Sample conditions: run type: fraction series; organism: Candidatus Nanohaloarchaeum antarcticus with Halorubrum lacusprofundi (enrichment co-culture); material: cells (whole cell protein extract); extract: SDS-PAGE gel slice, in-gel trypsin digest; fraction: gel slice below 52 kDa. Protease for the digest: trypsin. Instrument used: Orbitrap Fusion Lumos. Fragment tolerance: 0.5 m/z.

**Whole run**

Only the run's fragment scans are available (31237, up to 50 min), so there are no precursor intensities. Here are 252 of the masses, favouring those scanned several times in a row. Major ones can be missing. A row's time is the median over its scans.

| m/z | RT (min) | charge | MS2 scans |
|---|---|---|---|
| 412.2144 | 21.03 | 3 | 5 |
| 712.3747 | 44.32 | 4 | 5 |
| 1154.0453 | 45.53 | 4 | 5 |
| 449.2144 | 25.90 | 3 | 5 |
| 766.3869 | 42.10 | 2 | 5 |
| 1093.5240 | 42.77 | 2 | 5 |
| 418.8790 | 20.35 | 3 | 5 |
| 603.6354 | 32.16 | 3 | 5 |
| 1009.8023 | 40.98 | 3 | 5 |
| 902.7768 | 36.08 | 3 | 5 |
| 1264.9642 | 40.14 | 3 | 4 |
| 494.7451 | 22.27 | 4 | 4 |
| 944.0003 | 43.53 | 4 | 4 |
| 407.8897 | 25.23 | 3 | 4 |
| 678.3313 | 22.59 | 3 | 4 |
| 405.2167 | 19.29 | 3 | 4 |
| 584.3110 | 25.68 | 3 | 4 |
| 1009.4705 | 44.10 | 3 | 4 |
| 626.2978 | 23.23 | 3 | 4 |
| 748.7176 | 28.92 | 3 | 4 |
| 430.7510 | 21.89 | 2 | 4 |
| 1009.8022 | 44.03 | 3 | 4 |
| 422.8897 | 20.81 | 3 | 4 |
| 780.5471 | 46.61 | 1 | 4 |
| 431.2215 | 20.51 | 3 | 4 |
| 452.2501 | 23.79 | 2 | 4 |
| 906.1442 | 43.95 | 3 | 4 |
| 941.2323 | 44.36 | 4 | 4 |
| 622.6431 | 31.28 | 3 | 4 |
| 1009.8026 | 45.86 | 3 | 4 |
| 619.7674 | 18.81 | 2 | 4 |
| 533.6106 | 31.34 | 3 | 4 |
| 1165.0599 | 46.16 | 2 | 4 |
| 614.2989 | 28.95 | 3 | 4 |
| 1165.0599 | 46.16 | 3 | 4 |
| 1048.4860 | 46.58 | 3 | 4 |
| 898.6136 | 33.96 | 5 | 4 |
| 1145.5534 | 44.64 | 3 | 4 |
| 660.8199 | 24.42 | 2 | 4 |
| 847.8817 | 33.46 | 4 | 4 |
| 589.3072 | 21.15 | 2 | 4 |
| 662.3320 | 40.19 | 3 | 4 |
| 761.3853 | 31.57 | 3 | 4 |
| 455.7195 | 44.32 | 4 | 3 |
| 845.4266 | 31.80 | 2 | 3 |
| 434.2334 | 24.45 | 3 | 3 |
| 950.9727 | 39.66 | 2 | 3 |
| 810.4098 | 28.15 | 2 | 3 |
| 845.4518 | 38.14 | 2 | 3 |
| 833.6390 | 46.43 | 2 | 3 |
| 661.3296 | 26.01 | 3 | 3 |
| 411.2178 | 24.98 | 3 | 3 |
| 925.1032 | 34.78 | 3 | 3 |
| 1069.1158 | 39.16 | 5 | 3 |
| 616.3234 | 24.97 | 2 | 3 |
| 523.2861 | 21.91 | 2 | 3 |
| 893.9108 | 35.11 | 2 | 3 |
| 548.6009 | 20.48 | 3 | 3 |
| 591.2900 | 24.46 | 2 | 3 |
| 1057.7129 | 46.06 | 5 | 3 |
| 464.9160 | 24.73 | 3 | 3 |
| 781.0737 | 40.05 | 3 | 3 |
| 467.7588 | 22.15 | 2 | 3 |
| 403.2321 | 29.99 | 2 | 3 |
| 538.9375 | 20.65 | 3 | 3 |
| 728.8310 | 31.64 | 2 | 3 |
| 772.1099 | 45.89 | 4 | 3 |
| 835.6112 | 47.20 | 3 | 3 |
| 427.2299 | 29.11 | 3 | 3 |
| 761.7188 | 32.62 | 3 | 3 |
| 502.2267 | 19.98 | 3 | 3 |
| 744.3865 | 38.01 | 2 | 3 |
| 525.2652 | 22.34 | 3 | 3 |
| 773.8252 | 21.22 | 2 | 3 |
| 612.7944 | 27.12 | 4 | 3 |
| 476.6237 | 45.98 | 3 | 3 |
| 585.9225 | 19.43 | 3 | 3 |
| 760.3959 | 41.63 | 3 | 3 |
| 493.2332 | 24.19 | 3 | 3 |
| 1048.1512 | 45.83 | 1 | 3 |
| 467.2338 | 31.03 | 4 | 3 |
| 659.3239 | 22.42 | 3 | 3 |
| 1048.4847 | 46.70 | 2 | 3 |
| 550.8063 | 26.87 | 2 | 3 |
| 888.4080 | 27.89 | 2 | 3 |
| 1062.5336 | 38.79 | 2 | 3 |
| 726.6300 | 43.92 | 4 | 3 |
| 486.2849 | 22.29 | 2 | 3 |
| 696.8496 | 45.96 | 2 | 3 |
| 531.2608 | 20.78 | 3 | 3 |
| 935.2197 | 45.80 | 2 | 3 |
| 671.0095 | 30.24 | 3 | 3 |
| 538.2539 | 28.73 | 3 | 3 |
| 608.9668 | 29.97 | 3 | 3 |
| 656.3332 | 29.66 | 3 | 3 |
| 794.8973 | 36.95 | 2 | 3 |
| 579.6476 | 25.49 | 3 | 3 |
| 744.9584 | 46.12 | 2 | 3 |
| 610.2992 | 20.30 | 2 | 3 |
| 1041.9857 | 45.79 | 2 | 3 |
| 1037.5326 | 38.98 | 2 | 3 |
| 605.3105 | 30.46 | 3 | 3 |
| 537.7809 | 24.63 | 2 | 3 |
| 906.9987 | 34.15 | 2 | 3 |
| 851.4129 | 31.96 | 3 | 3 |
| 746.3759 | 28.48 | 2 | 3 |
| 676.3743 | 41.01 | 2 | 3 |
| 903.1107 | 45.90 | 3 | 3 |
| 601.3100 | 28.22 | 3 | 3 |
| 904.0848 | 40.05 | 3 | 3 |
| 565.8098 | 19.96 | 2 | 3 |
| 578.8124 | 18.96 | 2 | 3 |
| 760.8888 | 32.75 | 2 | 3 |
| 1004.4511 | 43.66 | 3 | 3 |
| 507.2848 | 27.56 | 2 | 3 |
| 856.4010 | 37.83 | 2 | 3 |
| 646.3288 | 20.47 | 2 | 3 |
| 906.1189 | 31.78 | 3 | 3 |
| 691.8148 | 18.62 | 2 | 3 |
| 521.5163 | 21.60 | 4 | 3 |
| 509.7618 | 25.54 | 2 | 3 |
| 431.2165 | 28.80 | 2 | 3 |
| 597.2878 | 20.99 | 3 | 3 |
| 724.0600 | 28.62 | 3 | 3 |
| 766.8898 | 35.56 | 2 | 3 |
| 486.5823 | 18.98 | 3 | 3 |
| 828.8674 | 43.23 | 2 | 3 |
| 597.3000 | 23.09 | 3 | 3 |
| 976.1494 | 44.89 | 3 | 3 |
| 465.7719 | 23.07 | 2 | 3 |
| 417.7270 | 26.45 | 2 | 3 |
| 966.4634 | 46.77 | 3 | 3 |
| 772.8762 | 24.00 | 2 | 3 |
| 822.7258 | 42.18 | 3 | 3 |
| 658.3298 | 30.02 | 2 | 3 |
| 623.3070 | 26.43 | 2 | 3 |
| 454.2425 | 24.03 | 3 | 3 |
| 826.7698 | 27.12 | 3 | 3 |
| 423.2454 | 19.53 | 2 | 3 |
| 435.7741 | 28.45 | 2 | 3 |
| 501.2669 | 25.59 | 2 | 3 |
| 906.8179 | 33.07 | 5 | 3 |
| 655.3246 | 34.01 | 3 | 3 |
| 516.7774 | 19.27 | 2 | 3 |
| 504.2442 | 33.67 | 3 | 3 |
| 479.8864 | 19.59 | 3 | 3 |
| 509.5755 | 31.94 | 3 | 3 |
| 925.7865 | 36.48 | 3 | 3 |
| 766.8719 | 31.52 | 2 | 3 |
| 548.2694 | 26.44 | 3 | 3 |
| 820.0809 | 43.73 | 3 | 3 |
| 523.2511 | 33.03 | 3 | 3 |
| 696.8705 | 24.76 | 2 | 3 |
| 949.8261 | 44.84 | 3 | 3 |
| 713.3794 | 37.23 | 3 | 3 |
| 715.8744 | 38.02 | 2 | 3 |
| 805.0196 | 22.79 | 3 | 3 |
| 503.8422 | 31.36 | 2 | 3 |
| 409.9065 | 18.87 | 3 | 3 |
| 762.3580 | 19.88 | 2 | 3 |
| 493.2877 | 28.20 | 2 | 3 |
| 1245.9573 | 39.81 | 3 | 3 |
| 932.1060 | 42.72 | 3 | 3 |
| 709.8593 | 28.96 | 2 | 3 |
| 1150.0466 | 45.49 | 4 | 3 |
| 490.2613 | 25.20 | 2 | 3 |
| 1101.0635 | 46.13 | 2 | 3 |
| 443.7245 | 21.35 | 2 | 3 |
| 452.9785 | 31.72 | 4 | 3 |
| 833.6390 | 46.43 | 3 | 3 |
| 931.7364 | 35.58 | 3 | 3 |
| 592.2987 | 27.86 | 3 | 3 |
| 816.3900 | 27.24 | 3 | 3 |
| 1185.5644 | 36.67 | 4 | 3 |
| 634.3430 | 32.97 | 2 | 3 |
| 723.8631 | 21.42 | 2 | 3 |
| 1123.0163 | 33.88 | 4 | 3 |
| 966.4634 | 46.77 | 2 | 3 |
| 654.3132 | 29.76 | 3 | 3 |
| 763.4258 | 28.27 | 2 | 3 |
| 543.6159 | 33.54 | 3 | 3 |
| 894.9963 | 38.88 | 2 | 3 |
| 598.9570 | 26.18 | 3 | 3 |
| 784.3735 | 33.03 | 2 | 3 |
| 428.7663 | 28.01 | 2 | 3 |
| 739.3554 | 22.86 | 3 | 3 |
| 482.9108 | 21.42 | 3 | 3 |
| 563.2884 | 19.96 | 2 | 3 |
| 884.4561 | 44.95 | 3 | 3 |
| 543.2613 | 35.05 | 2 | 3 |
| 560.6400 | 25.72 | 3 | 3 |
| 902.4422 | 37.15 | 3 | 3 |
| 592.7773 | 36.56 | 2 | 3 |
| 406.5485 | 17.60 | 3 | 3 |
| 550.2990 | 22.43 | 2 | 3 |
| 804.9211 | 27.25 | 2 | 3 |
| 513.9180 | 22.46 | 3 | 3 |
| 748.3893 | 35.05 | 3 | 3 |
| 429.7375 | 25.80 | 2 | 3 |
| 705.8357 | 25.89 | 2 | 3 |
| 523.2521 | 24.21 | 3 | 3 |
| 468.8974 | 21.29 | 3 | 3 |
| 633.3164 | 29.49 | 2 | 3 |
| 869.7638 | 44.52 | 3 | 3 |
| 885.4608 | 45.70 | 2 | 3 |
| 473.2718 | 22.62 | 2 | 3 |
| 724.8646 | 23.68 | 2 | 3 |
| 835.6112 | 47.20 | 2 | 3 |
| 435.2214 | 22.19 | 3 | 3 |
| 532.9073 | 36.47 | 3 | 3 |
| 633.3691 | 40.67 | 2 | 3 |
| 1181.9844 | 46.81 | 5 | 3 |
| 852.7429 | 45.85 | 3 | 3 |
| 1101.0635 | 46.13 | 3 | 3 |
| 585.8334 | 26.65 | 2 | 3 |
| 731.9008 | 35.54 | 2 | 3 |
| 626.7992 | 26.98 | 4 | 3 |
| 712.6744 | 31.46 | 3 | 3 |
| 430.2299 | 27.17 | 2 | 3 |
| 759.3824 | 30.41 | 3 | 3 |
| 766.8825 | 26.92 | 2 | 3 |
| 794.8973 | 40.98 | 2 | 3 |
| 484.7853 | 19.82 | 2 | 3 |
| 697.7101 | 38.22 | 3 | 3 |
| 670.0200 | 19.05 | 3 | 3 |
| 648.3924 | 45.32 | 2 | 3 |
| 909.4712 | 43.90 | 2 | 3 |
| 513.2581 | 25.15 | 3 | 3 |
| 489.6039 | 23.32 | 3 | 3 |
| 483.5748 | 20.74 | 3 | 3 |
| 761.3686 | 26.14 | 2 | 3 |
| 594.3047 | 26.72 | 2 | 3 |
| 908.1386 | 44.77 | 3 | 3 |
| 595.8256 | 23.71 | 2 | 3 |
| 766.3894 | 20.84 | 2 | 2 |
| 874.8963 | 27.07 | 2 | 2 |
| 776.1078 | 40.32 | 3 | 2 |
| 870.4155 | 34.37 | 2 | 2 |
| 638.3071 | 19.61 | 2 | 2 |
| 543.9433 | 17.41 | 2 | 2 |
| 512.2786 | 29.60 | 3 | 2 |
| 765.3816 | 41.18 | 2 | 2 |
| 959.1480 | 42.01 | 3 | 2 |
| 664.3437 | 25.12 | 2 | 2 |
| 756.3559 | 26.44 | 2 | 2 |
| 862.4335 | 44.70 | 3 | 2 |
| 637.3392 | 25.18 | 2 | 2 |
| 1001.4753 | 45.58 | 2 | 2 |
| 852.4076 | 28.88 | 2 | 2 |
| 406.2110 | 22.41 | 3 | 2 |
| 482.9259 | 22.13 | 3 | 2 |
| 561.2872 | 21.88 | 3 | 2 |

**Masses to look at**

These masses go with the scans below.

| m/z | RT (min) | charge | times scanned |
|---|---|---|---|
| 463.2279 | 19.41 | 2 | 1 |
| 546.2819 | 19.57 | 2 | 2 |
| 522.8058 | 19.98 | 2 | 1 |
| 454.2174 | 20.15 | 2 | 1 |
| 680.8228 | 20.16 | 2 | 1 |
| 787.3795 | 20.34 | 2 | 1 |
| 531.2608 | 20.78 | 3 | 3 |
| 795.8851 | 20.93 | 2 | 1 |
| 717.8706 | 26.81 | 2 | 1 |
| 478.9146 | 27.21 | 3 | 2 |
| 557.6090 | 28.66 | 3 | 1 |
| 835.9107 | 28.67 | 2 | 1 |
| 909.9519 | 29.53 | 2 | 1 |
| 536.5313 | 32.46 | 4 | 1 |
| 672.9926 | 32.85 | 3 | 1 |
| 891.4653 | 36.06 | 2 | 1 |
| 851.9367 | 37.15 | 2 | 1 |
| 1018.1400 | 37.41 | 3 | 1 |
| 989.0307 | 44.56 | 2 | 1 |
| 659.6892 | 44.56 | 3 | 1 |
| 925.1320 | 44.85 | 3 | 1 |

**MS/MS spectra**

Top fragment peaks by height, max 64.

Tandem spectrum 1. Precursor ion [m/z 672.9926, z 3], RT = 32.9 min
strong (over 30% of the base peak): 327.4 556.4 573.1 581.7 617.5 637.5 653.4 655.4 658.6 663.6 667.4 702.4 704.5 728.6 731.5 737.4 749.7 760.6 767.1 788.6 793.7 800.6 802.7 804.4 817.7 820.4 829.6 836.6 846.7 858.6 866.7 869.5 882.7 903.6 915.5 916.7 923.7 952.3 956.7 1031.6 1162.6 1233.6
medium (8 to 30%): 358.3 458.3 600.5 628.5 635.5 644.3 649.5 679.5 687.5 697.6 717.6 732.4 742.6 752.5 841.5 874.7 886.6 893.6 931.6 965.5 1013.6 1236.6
Top candidate: LANDAADIAMQVHGGAGFMK [very strong]
Explained peaks:
767.1,y(15)^2
556.4,b(6)
1233.6,y(12)
731.5,y(14)^2
804.4,y(8)
903.6,y(9)
667.4,y(7)
1162.6,y(11)
802.7,y(16)^2
1031.6,y(10)
581.7,y(11)^2
617.5,y(12)^2
704.5,b(14)^2
635.5,y(19)^3
649.5,y(7)-H2O
886.6,y(9)-NH3

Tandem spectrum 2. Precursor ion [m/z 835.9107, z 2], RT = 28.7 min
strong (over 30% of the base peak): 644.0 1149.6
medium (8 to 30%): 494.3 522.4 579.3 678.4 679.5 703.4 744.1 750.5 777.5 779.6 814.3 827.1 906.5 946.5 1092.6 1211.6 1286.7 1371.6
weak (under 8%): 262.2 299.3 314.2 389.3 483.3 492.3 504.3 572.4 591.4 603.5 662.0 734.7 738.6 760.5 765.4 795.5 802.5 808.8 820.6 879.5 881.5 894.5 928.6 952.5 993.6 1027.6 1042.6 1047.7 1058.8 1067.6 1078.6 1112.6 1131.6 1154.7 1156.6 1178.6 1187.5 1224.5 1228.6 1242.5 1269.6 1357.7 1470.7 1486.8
Top candidate: IAEAHGWEVSVTESR [very strong]
Explained peaks:
1149.6,y(10)
644.0,y(11)^2
1092.6,y(9)
1286.7,y(11)
827.1,parent-H2O^2
906.5,y(8)
678.4,y(6)
494.3,a(5)
777.5,y(7)
744.1,y(13)^2
522.4,b(5)
779.6,y(14)^2
579.3,b(6)
679.5,y(6) isotope
504.3,b(5)-H2O
894.5,b(8)
765.4,b(7)
1131.6,y(10)-H2O
1357.7,y(12)
993.6,b(9)
314.2,b(3)
591.4,y(5)
1486.8,y(13)
389.3,y(7)^2
492.3,y(4)
262.2,y(2)
1269.6,y(11)-NH3
760.5,y(7)-NH3

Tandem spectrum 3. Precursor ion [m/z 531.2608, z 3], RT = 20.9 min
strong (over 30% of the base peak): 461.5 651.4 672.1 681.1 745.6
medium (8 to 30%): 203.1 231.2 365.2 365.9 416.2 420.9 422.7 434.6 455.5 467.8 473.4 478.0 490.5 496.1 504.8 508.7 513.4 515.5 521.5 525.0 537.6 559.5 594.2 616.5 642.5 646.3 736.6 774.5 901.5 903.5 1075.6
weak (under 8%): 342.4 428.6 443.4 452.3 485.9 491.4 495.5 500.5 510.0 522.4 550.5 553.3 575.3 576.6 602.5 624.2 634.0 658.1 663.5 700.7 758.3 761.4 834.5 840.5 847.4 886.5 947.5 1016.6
Top candidate: TEENTLEKANQGEK with an M+1 precursor [very strong]
Explained peaks:
681.1,y(12)^2
672.1,y(12)-H2O^2
745.6,y(13)^2
461.5,y(4)
559.5,y(10)^2
616.5,y(11)^2
508.7,y(9)^2 or b(9)^2
646.3,y(6)
903.5,y(8)
203.1,a(2)
525.0,parent-H2O^3
736.6,y(13)-H2O^2
774.5,y(7)
231.2,b(2)
473.4,b(8)^2
452.3,y(8)^2
886.5,y(8)-NH3
550.5,y(10)-H2O^2

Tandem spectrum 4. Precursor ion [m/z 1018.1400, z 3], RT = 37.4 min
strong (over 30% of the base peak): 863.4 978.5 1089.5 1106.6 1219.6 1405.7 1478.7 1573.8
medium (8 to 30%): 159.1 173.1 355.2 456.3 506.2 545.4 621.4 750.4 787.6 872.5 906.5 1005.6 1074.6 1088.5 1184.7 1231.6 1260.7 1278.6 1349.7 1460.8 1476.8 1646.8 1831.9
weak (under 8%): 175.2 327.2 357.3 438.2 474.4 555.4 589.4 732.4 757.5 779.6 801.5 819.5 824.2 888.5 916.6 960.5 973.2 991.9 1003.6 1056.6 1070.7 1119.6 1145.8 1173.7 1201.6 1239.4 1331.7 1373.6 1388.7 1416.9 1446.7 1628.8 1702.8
Top candidate: SLGSEVSTEKTTEEPAWLQDLEDTTER with an M+1 precursor [strong]
Explained peaks:
1219.6,y(10)
1106.6,y(9)
978.5,y(8)
1573.8,y(13)
863.4,y(7)
1405.7,y(11)
1089.5,y(9)-NH3
1478.7,b(14)
1646.8,b(16)
750.4,y(6)
506.2,y(4)
621.4,y(5)
1476.8,y(12)
1088.5,y(9)-H2O
1349.7,b(13)
787.6,y(13)^2
159.1,imm. W
1460.8,b(14)-H2O
173.1,a(2)
456.3,b(5)-H2O
545.4,a(6)
1831.9,y(15)
872.5,b(9)-H2O
916.6,y(15)^2
824.2,b(16)^2
1201.6,y(10)-H2O
1331.7,b(13)-H2O
960.5,y(8)-H2O
555.4,b(6)-H2O
1702.8,y(14)
1119.6,b(11)
732.4,y(6)-H2O
779.6,b(15)-H2O^2
175.2,y(1)
474.4,b(5)
1628.8,b(16)-H2O
327.2,b(4)-H2O

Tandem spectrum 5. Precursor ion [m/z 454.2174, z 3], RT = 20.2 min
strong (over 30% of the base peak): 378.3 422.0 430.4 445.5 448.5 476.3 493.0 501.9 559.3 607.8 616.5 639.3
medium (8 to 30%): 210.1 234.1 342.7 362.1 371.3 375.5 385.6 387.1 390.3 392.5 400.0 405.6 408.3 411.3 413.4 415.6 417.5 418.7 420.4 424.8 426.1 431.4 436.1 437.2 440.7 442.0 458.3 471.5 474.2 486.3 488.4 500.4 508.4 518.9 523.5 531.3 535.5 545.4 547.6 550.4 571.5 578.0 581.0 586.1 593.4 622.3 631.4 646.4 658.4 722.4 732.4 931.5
Top candidate: [+42.0106]-SGKDEYYNKSK [very strong]
Explained peaks:
559.3,b(5)
616.5,y(10)^2
639.3,y(5)
607.8,b(10)^2
448.5,parent-H2O^3
476.3,y(4)
430.4,b(4)
722.4,b(6)
362.1,y(3) or b(6)^2
931.5,y(7)
234.1,y(2)
500.4,b(8)^2

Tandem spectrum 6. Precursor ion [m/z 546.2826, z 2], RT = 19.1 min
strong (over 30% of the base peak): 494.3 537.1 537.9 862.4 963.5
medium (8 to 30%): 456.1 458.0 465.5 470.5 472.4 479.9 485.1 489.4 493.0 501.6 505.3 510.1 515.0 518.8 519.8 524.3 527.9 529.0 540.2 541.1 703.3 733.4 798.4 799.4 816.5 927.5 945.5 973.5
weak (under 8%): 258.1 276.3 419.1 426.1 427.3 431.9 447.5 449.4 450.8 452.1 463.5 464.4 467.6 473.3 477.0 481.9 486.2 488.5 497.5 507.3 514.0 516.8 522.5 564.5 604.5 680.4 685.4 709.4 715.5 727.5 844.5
Top candidate: KTEENTLEK [very strong]
Explained peaks:
963.5,y(8)
862.4,y(7)
537.1,parent-H2O^2
945.5,b(8)
799.4,b(7)-NH3
733.4,y(6)
798.4,b(7)-H2O
816.5,b(7)
703.3,b(6)
927.5,b(8)-H2O
685.4,b(6)-H2O
276.3,y(2)
258.1,y(2)-H2O
844.5,y(7)-H2O
604.5,y(5)

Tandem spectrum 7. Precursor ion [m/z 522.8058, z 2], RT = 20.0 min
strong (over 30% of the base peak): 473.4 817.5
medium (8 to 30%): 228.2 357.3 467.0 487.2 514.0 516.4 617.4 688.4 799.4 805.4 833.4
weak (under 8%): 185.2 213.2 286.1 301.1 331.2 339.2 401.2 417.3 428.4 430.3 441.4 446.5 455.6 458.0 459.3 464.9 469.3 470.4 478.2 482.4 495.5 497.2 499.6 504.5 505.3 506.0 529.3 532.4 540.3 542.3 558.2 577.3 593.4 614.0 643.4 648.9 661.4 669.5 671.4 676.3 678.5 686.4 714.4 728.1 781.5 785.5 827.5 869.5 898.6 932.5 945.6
Top candidate: VKEATGGAAIK [very strong]
Explained peaks:
817.5,y(9)
473.4,y(10)^2
688.4,y(8)
617.4,y(7)
514.0,parent-H2O^2
799.4,y(9)-H2O
357.3,b(3)
516.4,y(6)
228.2,b(2)
785.5,b(9)
898.6,b(10)
945.6,y(10)
714.4,b(8)
428.4,b(4)
459.3,y(5)
671.4,y(8)-NH3
331.2,y(3)
643.4,b(7)
686.4,a(8)
529.3,b(5)
339.2,b(3)-H2O

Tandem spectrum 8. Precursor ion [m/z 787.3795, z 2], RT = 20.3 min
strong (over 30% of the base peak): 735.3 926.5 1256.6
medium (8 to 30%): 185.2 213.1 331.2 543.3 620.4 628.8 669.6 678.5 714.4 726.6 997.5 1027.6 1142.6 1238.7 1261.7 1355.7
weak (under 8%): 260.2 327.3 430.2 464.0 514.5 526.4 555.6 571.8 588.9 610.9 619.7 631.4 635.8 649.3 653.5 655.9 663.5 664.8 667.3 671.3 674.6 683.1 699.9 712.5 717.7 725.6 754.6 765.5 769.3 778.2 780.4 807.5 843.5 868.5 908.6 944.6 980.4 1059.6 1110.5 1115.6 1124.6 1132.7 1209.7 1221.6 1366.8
Top candidate: no peptide assigned

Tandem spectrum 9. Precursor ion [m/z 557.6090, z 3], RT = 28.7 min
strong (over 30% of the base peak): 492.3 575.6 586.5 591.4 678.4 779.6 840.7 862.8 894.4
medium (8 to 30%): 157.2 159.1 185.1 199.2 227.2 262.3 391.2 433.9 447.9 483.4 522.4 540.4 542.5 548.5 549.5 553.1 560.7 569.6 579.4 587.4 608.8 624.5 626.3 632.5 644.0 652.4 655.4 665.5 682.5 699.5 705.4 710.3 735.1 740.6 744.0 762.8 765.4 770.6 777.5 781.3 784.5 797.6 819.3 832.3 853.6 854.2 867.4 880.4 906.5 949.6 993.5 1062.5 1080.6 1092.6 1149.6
The same neutral mass as scan 2, at another charge and at about the same time. The peaks in common include that scan's y(6), y(7), y(8), y(9), y(10), y(11)^2, y(13)^2 and y(14)^2.
Top candidate: IAEAHGWEVSVTESR [very strong]
Explained peaks:
678.4,y(6)
894.4,b(8)
492.3,y(4)
779.6,y(14)^2
591.4,y(5)
575.6,y(10)^2
777.5,y(7)
1149.6,y(10)
765.4,b(7)
644.0,y(11)^2
744.0,y(13)^2
993.5,b(9)
522.4,b(5)
906.5,y(8)
391.2,y(3)
262.3,y(2)
1080.6,b(10)
185.1,b(2)
579.4,b(6)
447.9,b(8)^2
159.1,imm. W
705.4,b(13)^2
1092.6,y(9)
157.2,a(2) or y(1)-H2O

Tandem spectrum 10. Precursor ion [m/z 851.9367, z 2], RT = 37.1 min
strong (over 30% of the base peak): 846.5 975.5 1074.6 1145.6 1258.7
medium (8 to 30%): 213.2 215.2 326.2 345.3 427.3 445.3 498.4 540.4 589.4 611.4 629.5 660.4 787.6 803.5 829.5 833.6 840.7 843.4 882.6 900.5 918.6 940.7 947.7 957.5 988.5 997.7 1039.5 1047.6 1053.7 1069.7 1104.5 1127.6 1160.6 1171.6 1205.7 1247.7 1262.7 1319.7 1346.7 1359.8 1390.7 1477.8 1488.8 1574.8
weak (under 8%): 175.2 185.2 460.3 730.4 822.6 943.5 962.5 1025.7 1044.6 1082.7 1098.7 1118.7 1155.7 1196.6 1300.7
Top candidate: LTETLAVEWAEDGIR [very strong]
Explained peaks:
1145.6,y(10)
1074.6,y(9)
975.5,y(8)
846.5,y(7)
1258.7,y(11)
1359.8,y(12)
1488.8,y(13)
345.3,y(3)
660.4,y(6)
427.3,b(4)-H2O
957.5,y(8)-H2O
326.2,b(3)-H2O
589.4,y(5)
611.4,b(6)-H2O
445.3,b(4)
1127.6,y(10)-H2O
215.2,b(2)
829.5,y(7)-NH3 or a(8)
629.5,b(6)
540.4,b(5)-H2O
1025.7,b(9)-H2O
175.2,y(1)
460.3,y(4)

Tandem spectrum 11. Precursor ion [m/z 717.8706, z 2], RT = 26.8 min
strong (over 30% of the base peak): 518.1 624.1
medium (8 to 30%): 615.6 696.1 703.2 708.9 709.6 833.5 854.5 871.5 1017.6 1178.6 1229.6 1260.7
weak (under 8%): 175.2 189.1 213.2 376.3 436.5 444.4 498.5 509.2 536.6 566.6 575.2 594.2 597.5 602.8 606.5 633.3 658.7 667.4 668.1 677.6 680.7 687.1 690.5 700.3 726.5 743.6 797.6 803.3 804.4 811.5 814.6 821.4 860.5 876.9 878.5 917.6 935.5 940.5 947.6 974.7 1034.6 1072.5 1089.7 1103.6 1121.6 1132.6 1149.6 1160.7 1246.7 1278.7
Top candidate: TSPDYGAEVALRR [very strong]
Explained peaks:
518.1,y(9)^2
624.1,y(11)^2
708.9,parent-H2O^2
1260.7,b(12)
854.5,y(8)-NH3
1229.6,y(11)-NH3
1017.6,y(9)-NH3
871.5,y(8)
1034.6,y(9)
1246.7,y(11)
667.4,y(12)^2
175.2,y(1)
1132.6,y(10)-NH3
726.5,y(6)-NH3
436.5,y(8)^2
597.5,y(5)-NH3
797.6,y(7)-NH3
814.6,y(7)
1149.6,y(10)
189.1,b(2)
821.4,b(8)
743.6,y(6)
444.4,y(3)
803.3,b(8)-H2O

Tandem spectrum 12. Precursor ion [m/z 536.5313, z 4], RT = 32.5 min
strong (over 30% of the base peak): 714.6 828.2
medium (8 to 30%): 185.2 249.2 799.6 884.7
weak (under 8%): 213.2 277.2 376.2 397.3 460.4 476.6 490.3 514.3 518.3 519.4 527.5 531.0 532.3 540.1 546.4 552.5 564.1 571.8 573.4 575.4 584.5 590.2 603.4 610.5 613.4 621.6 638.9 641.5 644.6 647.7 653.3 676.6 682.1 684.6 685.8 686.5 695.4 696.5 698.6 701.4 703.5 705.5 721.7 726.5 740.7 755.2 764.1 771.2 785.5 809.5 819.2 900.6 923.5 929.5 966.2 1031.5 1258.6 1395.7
Top candidate: VIYLGGLGEDREDLSEHLK [very strong]
Explained peaks:
828.2,y(15)^2
714.6,y(12)^2
884.7,y(16)^2
799.6,y(14)^2
185.2,a(2)
698.6,b(7)-H2O
771.2,y(13)^2
621.6,y(10)^2
213.2,b(2)
590.2,y(16)^3
809.5,b(15)^2
726.5,y(6)
966.2,y(17)^2
613.4,y(5)
644.6,y(17)^3
705.5,y(12)-H2O^2
376.2,b(3)
603.4,b(6)
564.1,y(9)^2

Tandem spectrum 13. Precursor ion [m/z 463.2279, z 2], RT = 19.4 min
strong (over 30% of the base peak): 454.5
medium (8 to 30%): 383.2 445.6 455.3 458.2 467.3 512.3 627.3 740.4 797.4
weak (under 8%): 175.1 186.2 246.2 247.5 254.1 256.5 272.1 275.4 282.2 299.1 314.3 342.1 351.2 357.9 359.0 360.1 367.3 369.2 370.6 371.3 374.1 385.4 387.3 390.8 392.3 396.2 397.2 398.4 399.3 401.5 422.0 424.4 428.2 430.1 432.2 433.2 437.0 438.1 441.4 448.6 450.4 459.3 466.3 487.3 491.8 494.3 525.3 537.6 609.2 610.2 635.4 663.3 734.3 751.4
Top candidate: QGLDEHAR [very strong]
Explained peaks:
454.5,parent-H2O^2
627.3,y(5)
512.3,y(4)
383.2,y(3)
797.4,y(7)
740.4,y(6)
246.2,y(2)
396.2,b(4)-H2O
399.3,y(7)^2
175.1,y(1)
663.3,b(6)-NH3
494.3,y(4)-H2O
282.2,b(3)-NH3
734.3,b(7)-NH3
525.3,b(5)-H2O

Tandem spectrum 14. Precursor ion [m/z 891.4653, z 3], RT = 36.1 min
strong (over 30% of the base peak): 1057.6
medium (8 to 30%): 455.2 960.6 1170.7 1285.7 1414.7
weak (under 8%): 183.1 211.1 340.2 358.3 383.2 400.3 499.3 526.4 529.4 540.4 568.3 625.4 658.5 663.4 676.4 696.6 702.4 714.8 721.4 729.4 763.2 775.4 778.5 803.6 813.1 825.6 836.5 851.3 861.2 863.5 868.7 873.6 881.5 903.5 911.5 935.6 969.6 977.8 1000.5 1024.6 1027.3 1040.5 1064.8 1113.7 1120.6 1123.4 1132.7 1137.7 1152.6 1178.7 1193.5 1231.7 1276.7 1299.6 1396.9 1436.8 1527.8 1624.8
Top candidate: no reliable match

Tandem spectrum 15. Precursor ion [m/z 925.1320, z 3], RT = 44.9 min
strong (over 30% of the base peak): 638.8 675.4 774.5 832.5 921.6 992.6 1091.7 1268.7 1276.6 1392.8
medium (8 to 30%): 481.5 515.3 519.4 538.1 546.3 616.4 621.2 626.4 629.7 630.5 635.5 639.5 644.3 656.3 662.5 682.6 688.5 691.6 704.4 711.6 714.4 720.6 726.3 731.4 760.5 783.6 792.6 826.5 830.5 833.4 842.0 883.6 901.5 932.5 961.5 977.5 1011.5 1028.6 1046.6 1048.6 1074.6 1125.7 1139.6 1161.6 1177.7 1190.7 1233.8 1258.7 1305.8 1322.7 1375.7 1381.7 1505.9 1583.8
Top candidate: GSYPGGHGIGQQELSDVVAFVESQIAK [very strong]
Explained peaks:
992.6,y(9)
1091.7,y(10)
921.6,y(8)
774.5,y(7)
675.4,y(6)
1392.8,y(13)
1268.7,b(13)
792.6,b(16)^2
546.3,y(5)
1305.8,y(12)
826.5,b(9)
1139.6,b(12)
1190.7,y(11)
1011.5,b(11)
1583.8,b(16)
1381.7,b(14)
1233.8,y(24)^2
783.6,b(16)-H2O^2
519.4,b(6)
691.6,b(14)^2
682.6,b(14)-H2O^2
842.0,b(17)^2
883.6,b(10)
1505.9,y(14)
656.3,b(7)

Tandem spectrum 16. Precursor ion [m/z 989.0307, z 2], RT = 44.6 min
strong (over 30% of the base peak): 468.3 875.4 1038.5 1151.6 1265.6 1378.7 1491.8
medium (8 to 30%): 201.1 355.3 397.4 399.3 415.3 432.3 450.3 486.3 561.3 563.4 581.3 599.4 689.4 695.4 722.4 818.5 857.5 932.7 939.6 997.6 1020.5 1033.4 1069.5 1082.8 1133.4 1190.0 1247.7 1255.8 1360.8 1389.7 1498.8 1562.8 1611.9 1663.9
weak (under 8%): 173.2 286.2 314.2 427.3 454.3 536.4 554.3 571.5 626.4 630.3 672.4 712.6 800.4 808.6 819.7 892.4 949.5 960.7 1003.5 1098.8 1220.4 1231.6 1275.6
Top candidate: SILTALINLYGEQEDAVK [very strong]
Explained peaks:
1265.6,y(11)
1038.5,y(9)
1378.7,y(12)
875.4,y(8)
468.3,b(5)-H2O
1491.8,y(13)
1151.6,y(10)
1562.8,y(14)
581.3,b(6)-H2O
599.4,b(6)
1663.9,y(15)
486.3,b(5)
818.5,y(7)
689.4,y(6)
397.4,b(4)-H2O
1247.7,y(11)-H2O
939.6,b(9)
1020.5,y(9)-H2O
201.1,b(2)
561.3,y(5)
432.3,y(4)
415.3,b(4)
712.6,b(7)
672.4,y(6)-NH3
314.2,b(3)
571.5,a(6)
173.2,a(2)
808.6,b(8)-H2O
800.4,y(7)-H2O
286.2,a(3)
819.7,y(7) isotope

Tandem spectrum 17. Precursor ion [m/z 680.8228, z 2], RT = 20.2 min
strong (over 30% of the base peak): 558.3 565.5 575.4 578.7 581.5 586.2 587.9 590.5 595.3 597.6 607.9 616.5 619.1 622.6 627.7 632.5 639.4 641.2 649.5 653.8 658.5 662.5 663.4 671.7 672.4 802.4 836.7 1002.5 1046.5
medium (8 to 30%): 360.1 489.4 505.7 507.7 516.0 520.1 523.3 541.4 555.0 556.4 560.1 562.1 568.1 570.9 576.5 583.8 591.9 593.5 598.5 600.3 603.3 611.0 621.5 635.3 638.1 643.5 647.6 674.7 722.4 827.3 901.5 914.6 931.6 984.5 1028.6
Same neutral mass as scan 5, at another charge and at about the same time. The peaks in common include that scan's b(6), y(5), y(7) and y(10)^2.
Top candidate: [+42.0106]-SGKDEYYNKSK [very strong]
Explained peaks:
1046.5,y(8)
671.7,parent-H2O^2
587.9,y(9)^2
616.5,y(10)^2
802.4,y(6)
639.4,y(5)
931.6,y(7)
722.4,b(6)

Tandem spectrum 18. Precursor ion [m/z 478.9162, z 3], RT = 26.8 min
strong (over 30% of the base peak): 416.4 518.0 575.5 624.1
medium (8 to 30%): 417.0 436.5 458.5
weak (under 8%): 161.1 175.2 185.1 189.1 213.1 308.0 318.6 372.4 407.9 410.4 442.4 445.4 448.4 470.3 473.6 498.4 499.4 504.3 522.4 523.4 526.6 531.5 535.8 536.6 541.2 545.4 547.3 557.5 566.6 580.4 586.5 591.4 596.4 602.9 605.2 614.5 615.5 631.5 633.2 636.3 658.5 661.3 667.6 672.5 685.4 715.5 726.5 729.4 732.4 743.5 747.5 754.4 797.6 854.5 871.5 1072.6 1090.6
Same neutral mass as scan 11, at another charge and at about the same time. Shared peaks include scan 11's b(2), y(1), y(8)^2, y(9)^2, y(11)^2 and y(12)^2.
Top candidate: TSPDYGAEVALRR [very strong]
Explained peaks:
624.1,y(11)^2
518.0,y(9)^2
575.5,y(10)^2
416.4,y(11)^3
436.5,y(8)^2
161.1,a(2)
667.6,y(12)^2
614.5,y(5)
189.1,b(2)
445.4,y(12)^3
175.2,y(1)
407.9,y(7)^2
308.0,y(5)^2
854.5,y(8)-NH3

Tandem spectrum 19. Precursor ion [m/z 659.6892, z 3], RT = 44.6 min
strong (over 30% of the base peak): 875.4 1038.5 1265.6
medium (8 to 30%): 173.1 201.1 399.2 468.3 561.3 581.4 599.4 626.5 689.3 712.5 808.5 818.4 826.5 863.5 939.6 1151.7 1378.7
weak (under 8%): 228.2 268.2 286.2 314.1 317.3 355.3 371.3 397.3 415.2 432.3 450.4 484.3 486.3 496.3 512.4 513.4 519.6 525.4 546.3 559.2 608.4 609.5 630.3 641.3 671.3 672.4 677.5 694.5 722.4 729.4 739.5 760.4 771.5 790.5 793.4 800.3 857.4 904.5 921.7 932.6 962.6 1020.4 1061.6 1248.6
The same neutral mass as scan 16, in a different charge state and at about the same time. Shared peaks include scan 16's y(5), y(6), y(7), y(8), y(9), y(10), y(11) and y(12).
Top candidate: SILTALINLYGEQEDAVK [very strong]
Explained peaks:
875.4,y(8)
1038.5,y(9)
1265.6,y(11)
173.1,a(2)
581.4,b(6)-H2O
689.3,y(6)
1151.7,y(10)
599.4,b(6)
818.4,y(7)
1378.7,y(12)
468.3,b(5)-H2O
939.6,b(9)
826.5,b(8)
201.1,b(2)
561.3,y(5)
808.5,b(8)-H2O
712.5,b(7)
694.5,b(7)-H2O
286.2,a(3)
486.3,b(5)
432.3,y(4)
672.4,y(6)-NH3
314.1,b(3)
228.2,y(2)-H2O
1248.6,y(11)-NH3
921.7,b(9)-H2O
397.3,b(4)-H2O
317.3,y(3)
671.3,y(6)-H2O

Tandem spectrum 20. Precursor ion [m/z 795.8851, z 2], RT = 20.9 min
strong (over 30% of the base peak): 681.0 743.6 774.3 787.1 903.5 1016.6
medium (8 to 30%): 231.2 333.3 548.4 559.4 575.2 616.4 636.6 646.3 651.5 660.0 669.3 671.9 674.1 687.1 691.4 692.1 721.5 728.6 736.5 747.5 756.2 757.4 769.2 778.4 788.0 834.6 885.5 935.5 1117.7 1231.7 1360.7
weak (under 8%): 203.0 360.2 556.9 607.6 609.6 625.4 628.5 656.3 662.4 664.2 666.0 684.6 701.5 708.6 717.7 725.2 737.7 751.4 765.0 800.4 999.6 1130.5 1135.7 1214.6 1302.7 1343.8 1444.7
Top candidate: TEENTLEKANQGEK [very strong]
Explained peaks:
903.5,y(8)
787.1,parent-H2O^2
774.3,y(7)
1016.6,y(9)
681.0,y(12)^2
646.3,y(6)
1117.7,y(10)
1231.7,y(11)
616.4,y(11)^2
1360.7,y(12)
575.2,b(5) or y(5)
559.4,y(10)^2
736.5,y(13)-H2O^2
671.9,y(12)-H2O^2
231.2,b(2)
333.3,y(3)
885.5,y(8)-H2O
203.0,a(2)
800.4,b(7)-NH3
1214.6,y(11)-NH3
628.5,y(6)-H2O
1130.5,b(10)
1444.7,b(13)
360.2,b(3)
1343.8,y(12)-NH3

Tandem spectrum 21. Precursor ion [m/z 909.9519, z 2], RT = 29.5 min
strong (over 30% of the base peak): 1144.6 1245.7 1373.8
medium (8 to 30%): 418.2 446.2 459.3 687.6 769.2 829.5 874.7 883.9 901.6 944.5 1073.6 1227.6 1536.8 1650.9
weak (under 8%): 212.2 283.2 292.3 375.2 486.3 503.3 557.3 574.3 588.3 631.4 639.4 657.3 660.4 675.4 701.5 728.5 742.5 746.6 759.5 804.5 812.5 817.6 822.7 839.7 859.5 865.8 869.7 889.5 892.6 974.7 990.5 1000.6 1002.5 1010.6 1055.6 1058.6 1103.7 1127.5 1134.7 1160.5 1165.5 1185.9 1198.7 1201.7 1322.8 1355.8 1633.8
Top candidate: APNYKTAEDQLEAAAAR [very strong]
Explained peaks:
1245.7,y(12)
1144.6,y(11)
1373.8,y(13)
1073.6,y(10)
829.5,y(8)
874.7,y(16)^2
944.5,y(9)
1536.8,y(14)
1650.9,y(15)
418.2,a(4)
769.2,y(14)^2
1227.6,y(12)-H2O
446.2,b(4)
687.6,y(13)^2
459.3,y(5)
574.3,b(5)
675.4,b(6)
990.5,b(9)
283.2,b(3)
701.5,y(7)
812.5,y(8)-NH3
588.3,y(6)
1127.5,y(11)-NH3
746.6,b(7)
1355.8,y(13)-H2O
1633.8,y(15)-NH3
657.3,b(6)-H2O
1055.6,y(10)-H2O
557.3,b(5)-NH3
728.5,b(7)-H2O

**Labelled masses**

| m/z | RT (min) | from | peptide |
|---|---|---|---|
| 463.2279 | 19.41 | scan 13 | QGLDEHAR |
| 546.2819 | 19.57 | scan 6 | KTEENTLEK |
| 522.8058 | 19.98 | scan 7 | VKEATGGAAIK |
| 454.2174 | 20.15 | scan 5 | [+42.0106]-SGKDEYYNKSK |
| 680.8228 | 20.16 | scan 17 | [+42.0106]-SGKDEYYNKSK |
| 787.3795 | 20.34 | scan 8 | unassigned |
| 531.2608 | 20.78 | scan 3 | TEENTLEKANQGEK with an M+1 precursor |
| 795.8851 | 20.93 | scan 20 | TEENTLEKANQGEK |
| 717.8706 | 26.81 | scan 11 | TSPDYGAEVALRR |
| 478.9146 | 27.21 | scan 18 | TSPDYGAEVALRR |
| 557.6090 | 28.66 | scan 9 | IAEAHGWEVSVTESR |
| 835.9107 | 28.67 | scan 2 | IAEAHGWEVSVTESR |
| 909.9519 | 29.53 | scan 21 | APNYKTAEDQLEAAAAR |
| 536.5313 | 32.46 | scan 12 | VIYLGGLGEDREDLSEHLK |
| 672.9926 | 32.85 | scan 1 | LANDAADIAMQVHGGAGFMK |
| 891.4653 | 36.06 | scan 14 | unassigned |
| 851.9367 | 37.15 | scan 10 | LTETLAVEWAEDGIR |
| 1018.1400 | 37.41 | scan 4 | SLGSEVSTEKTTEEPAWLQDLEDTTER with an M+1 precursor |
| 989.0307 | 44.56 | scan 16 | SILTALINLYGEQEDAVK |
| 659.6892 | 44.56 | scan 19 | SILTALINLYGEQEDAVK |
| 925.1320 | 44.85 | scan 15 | GSYPGGHGIGQQELSDVVAFVESQIAK |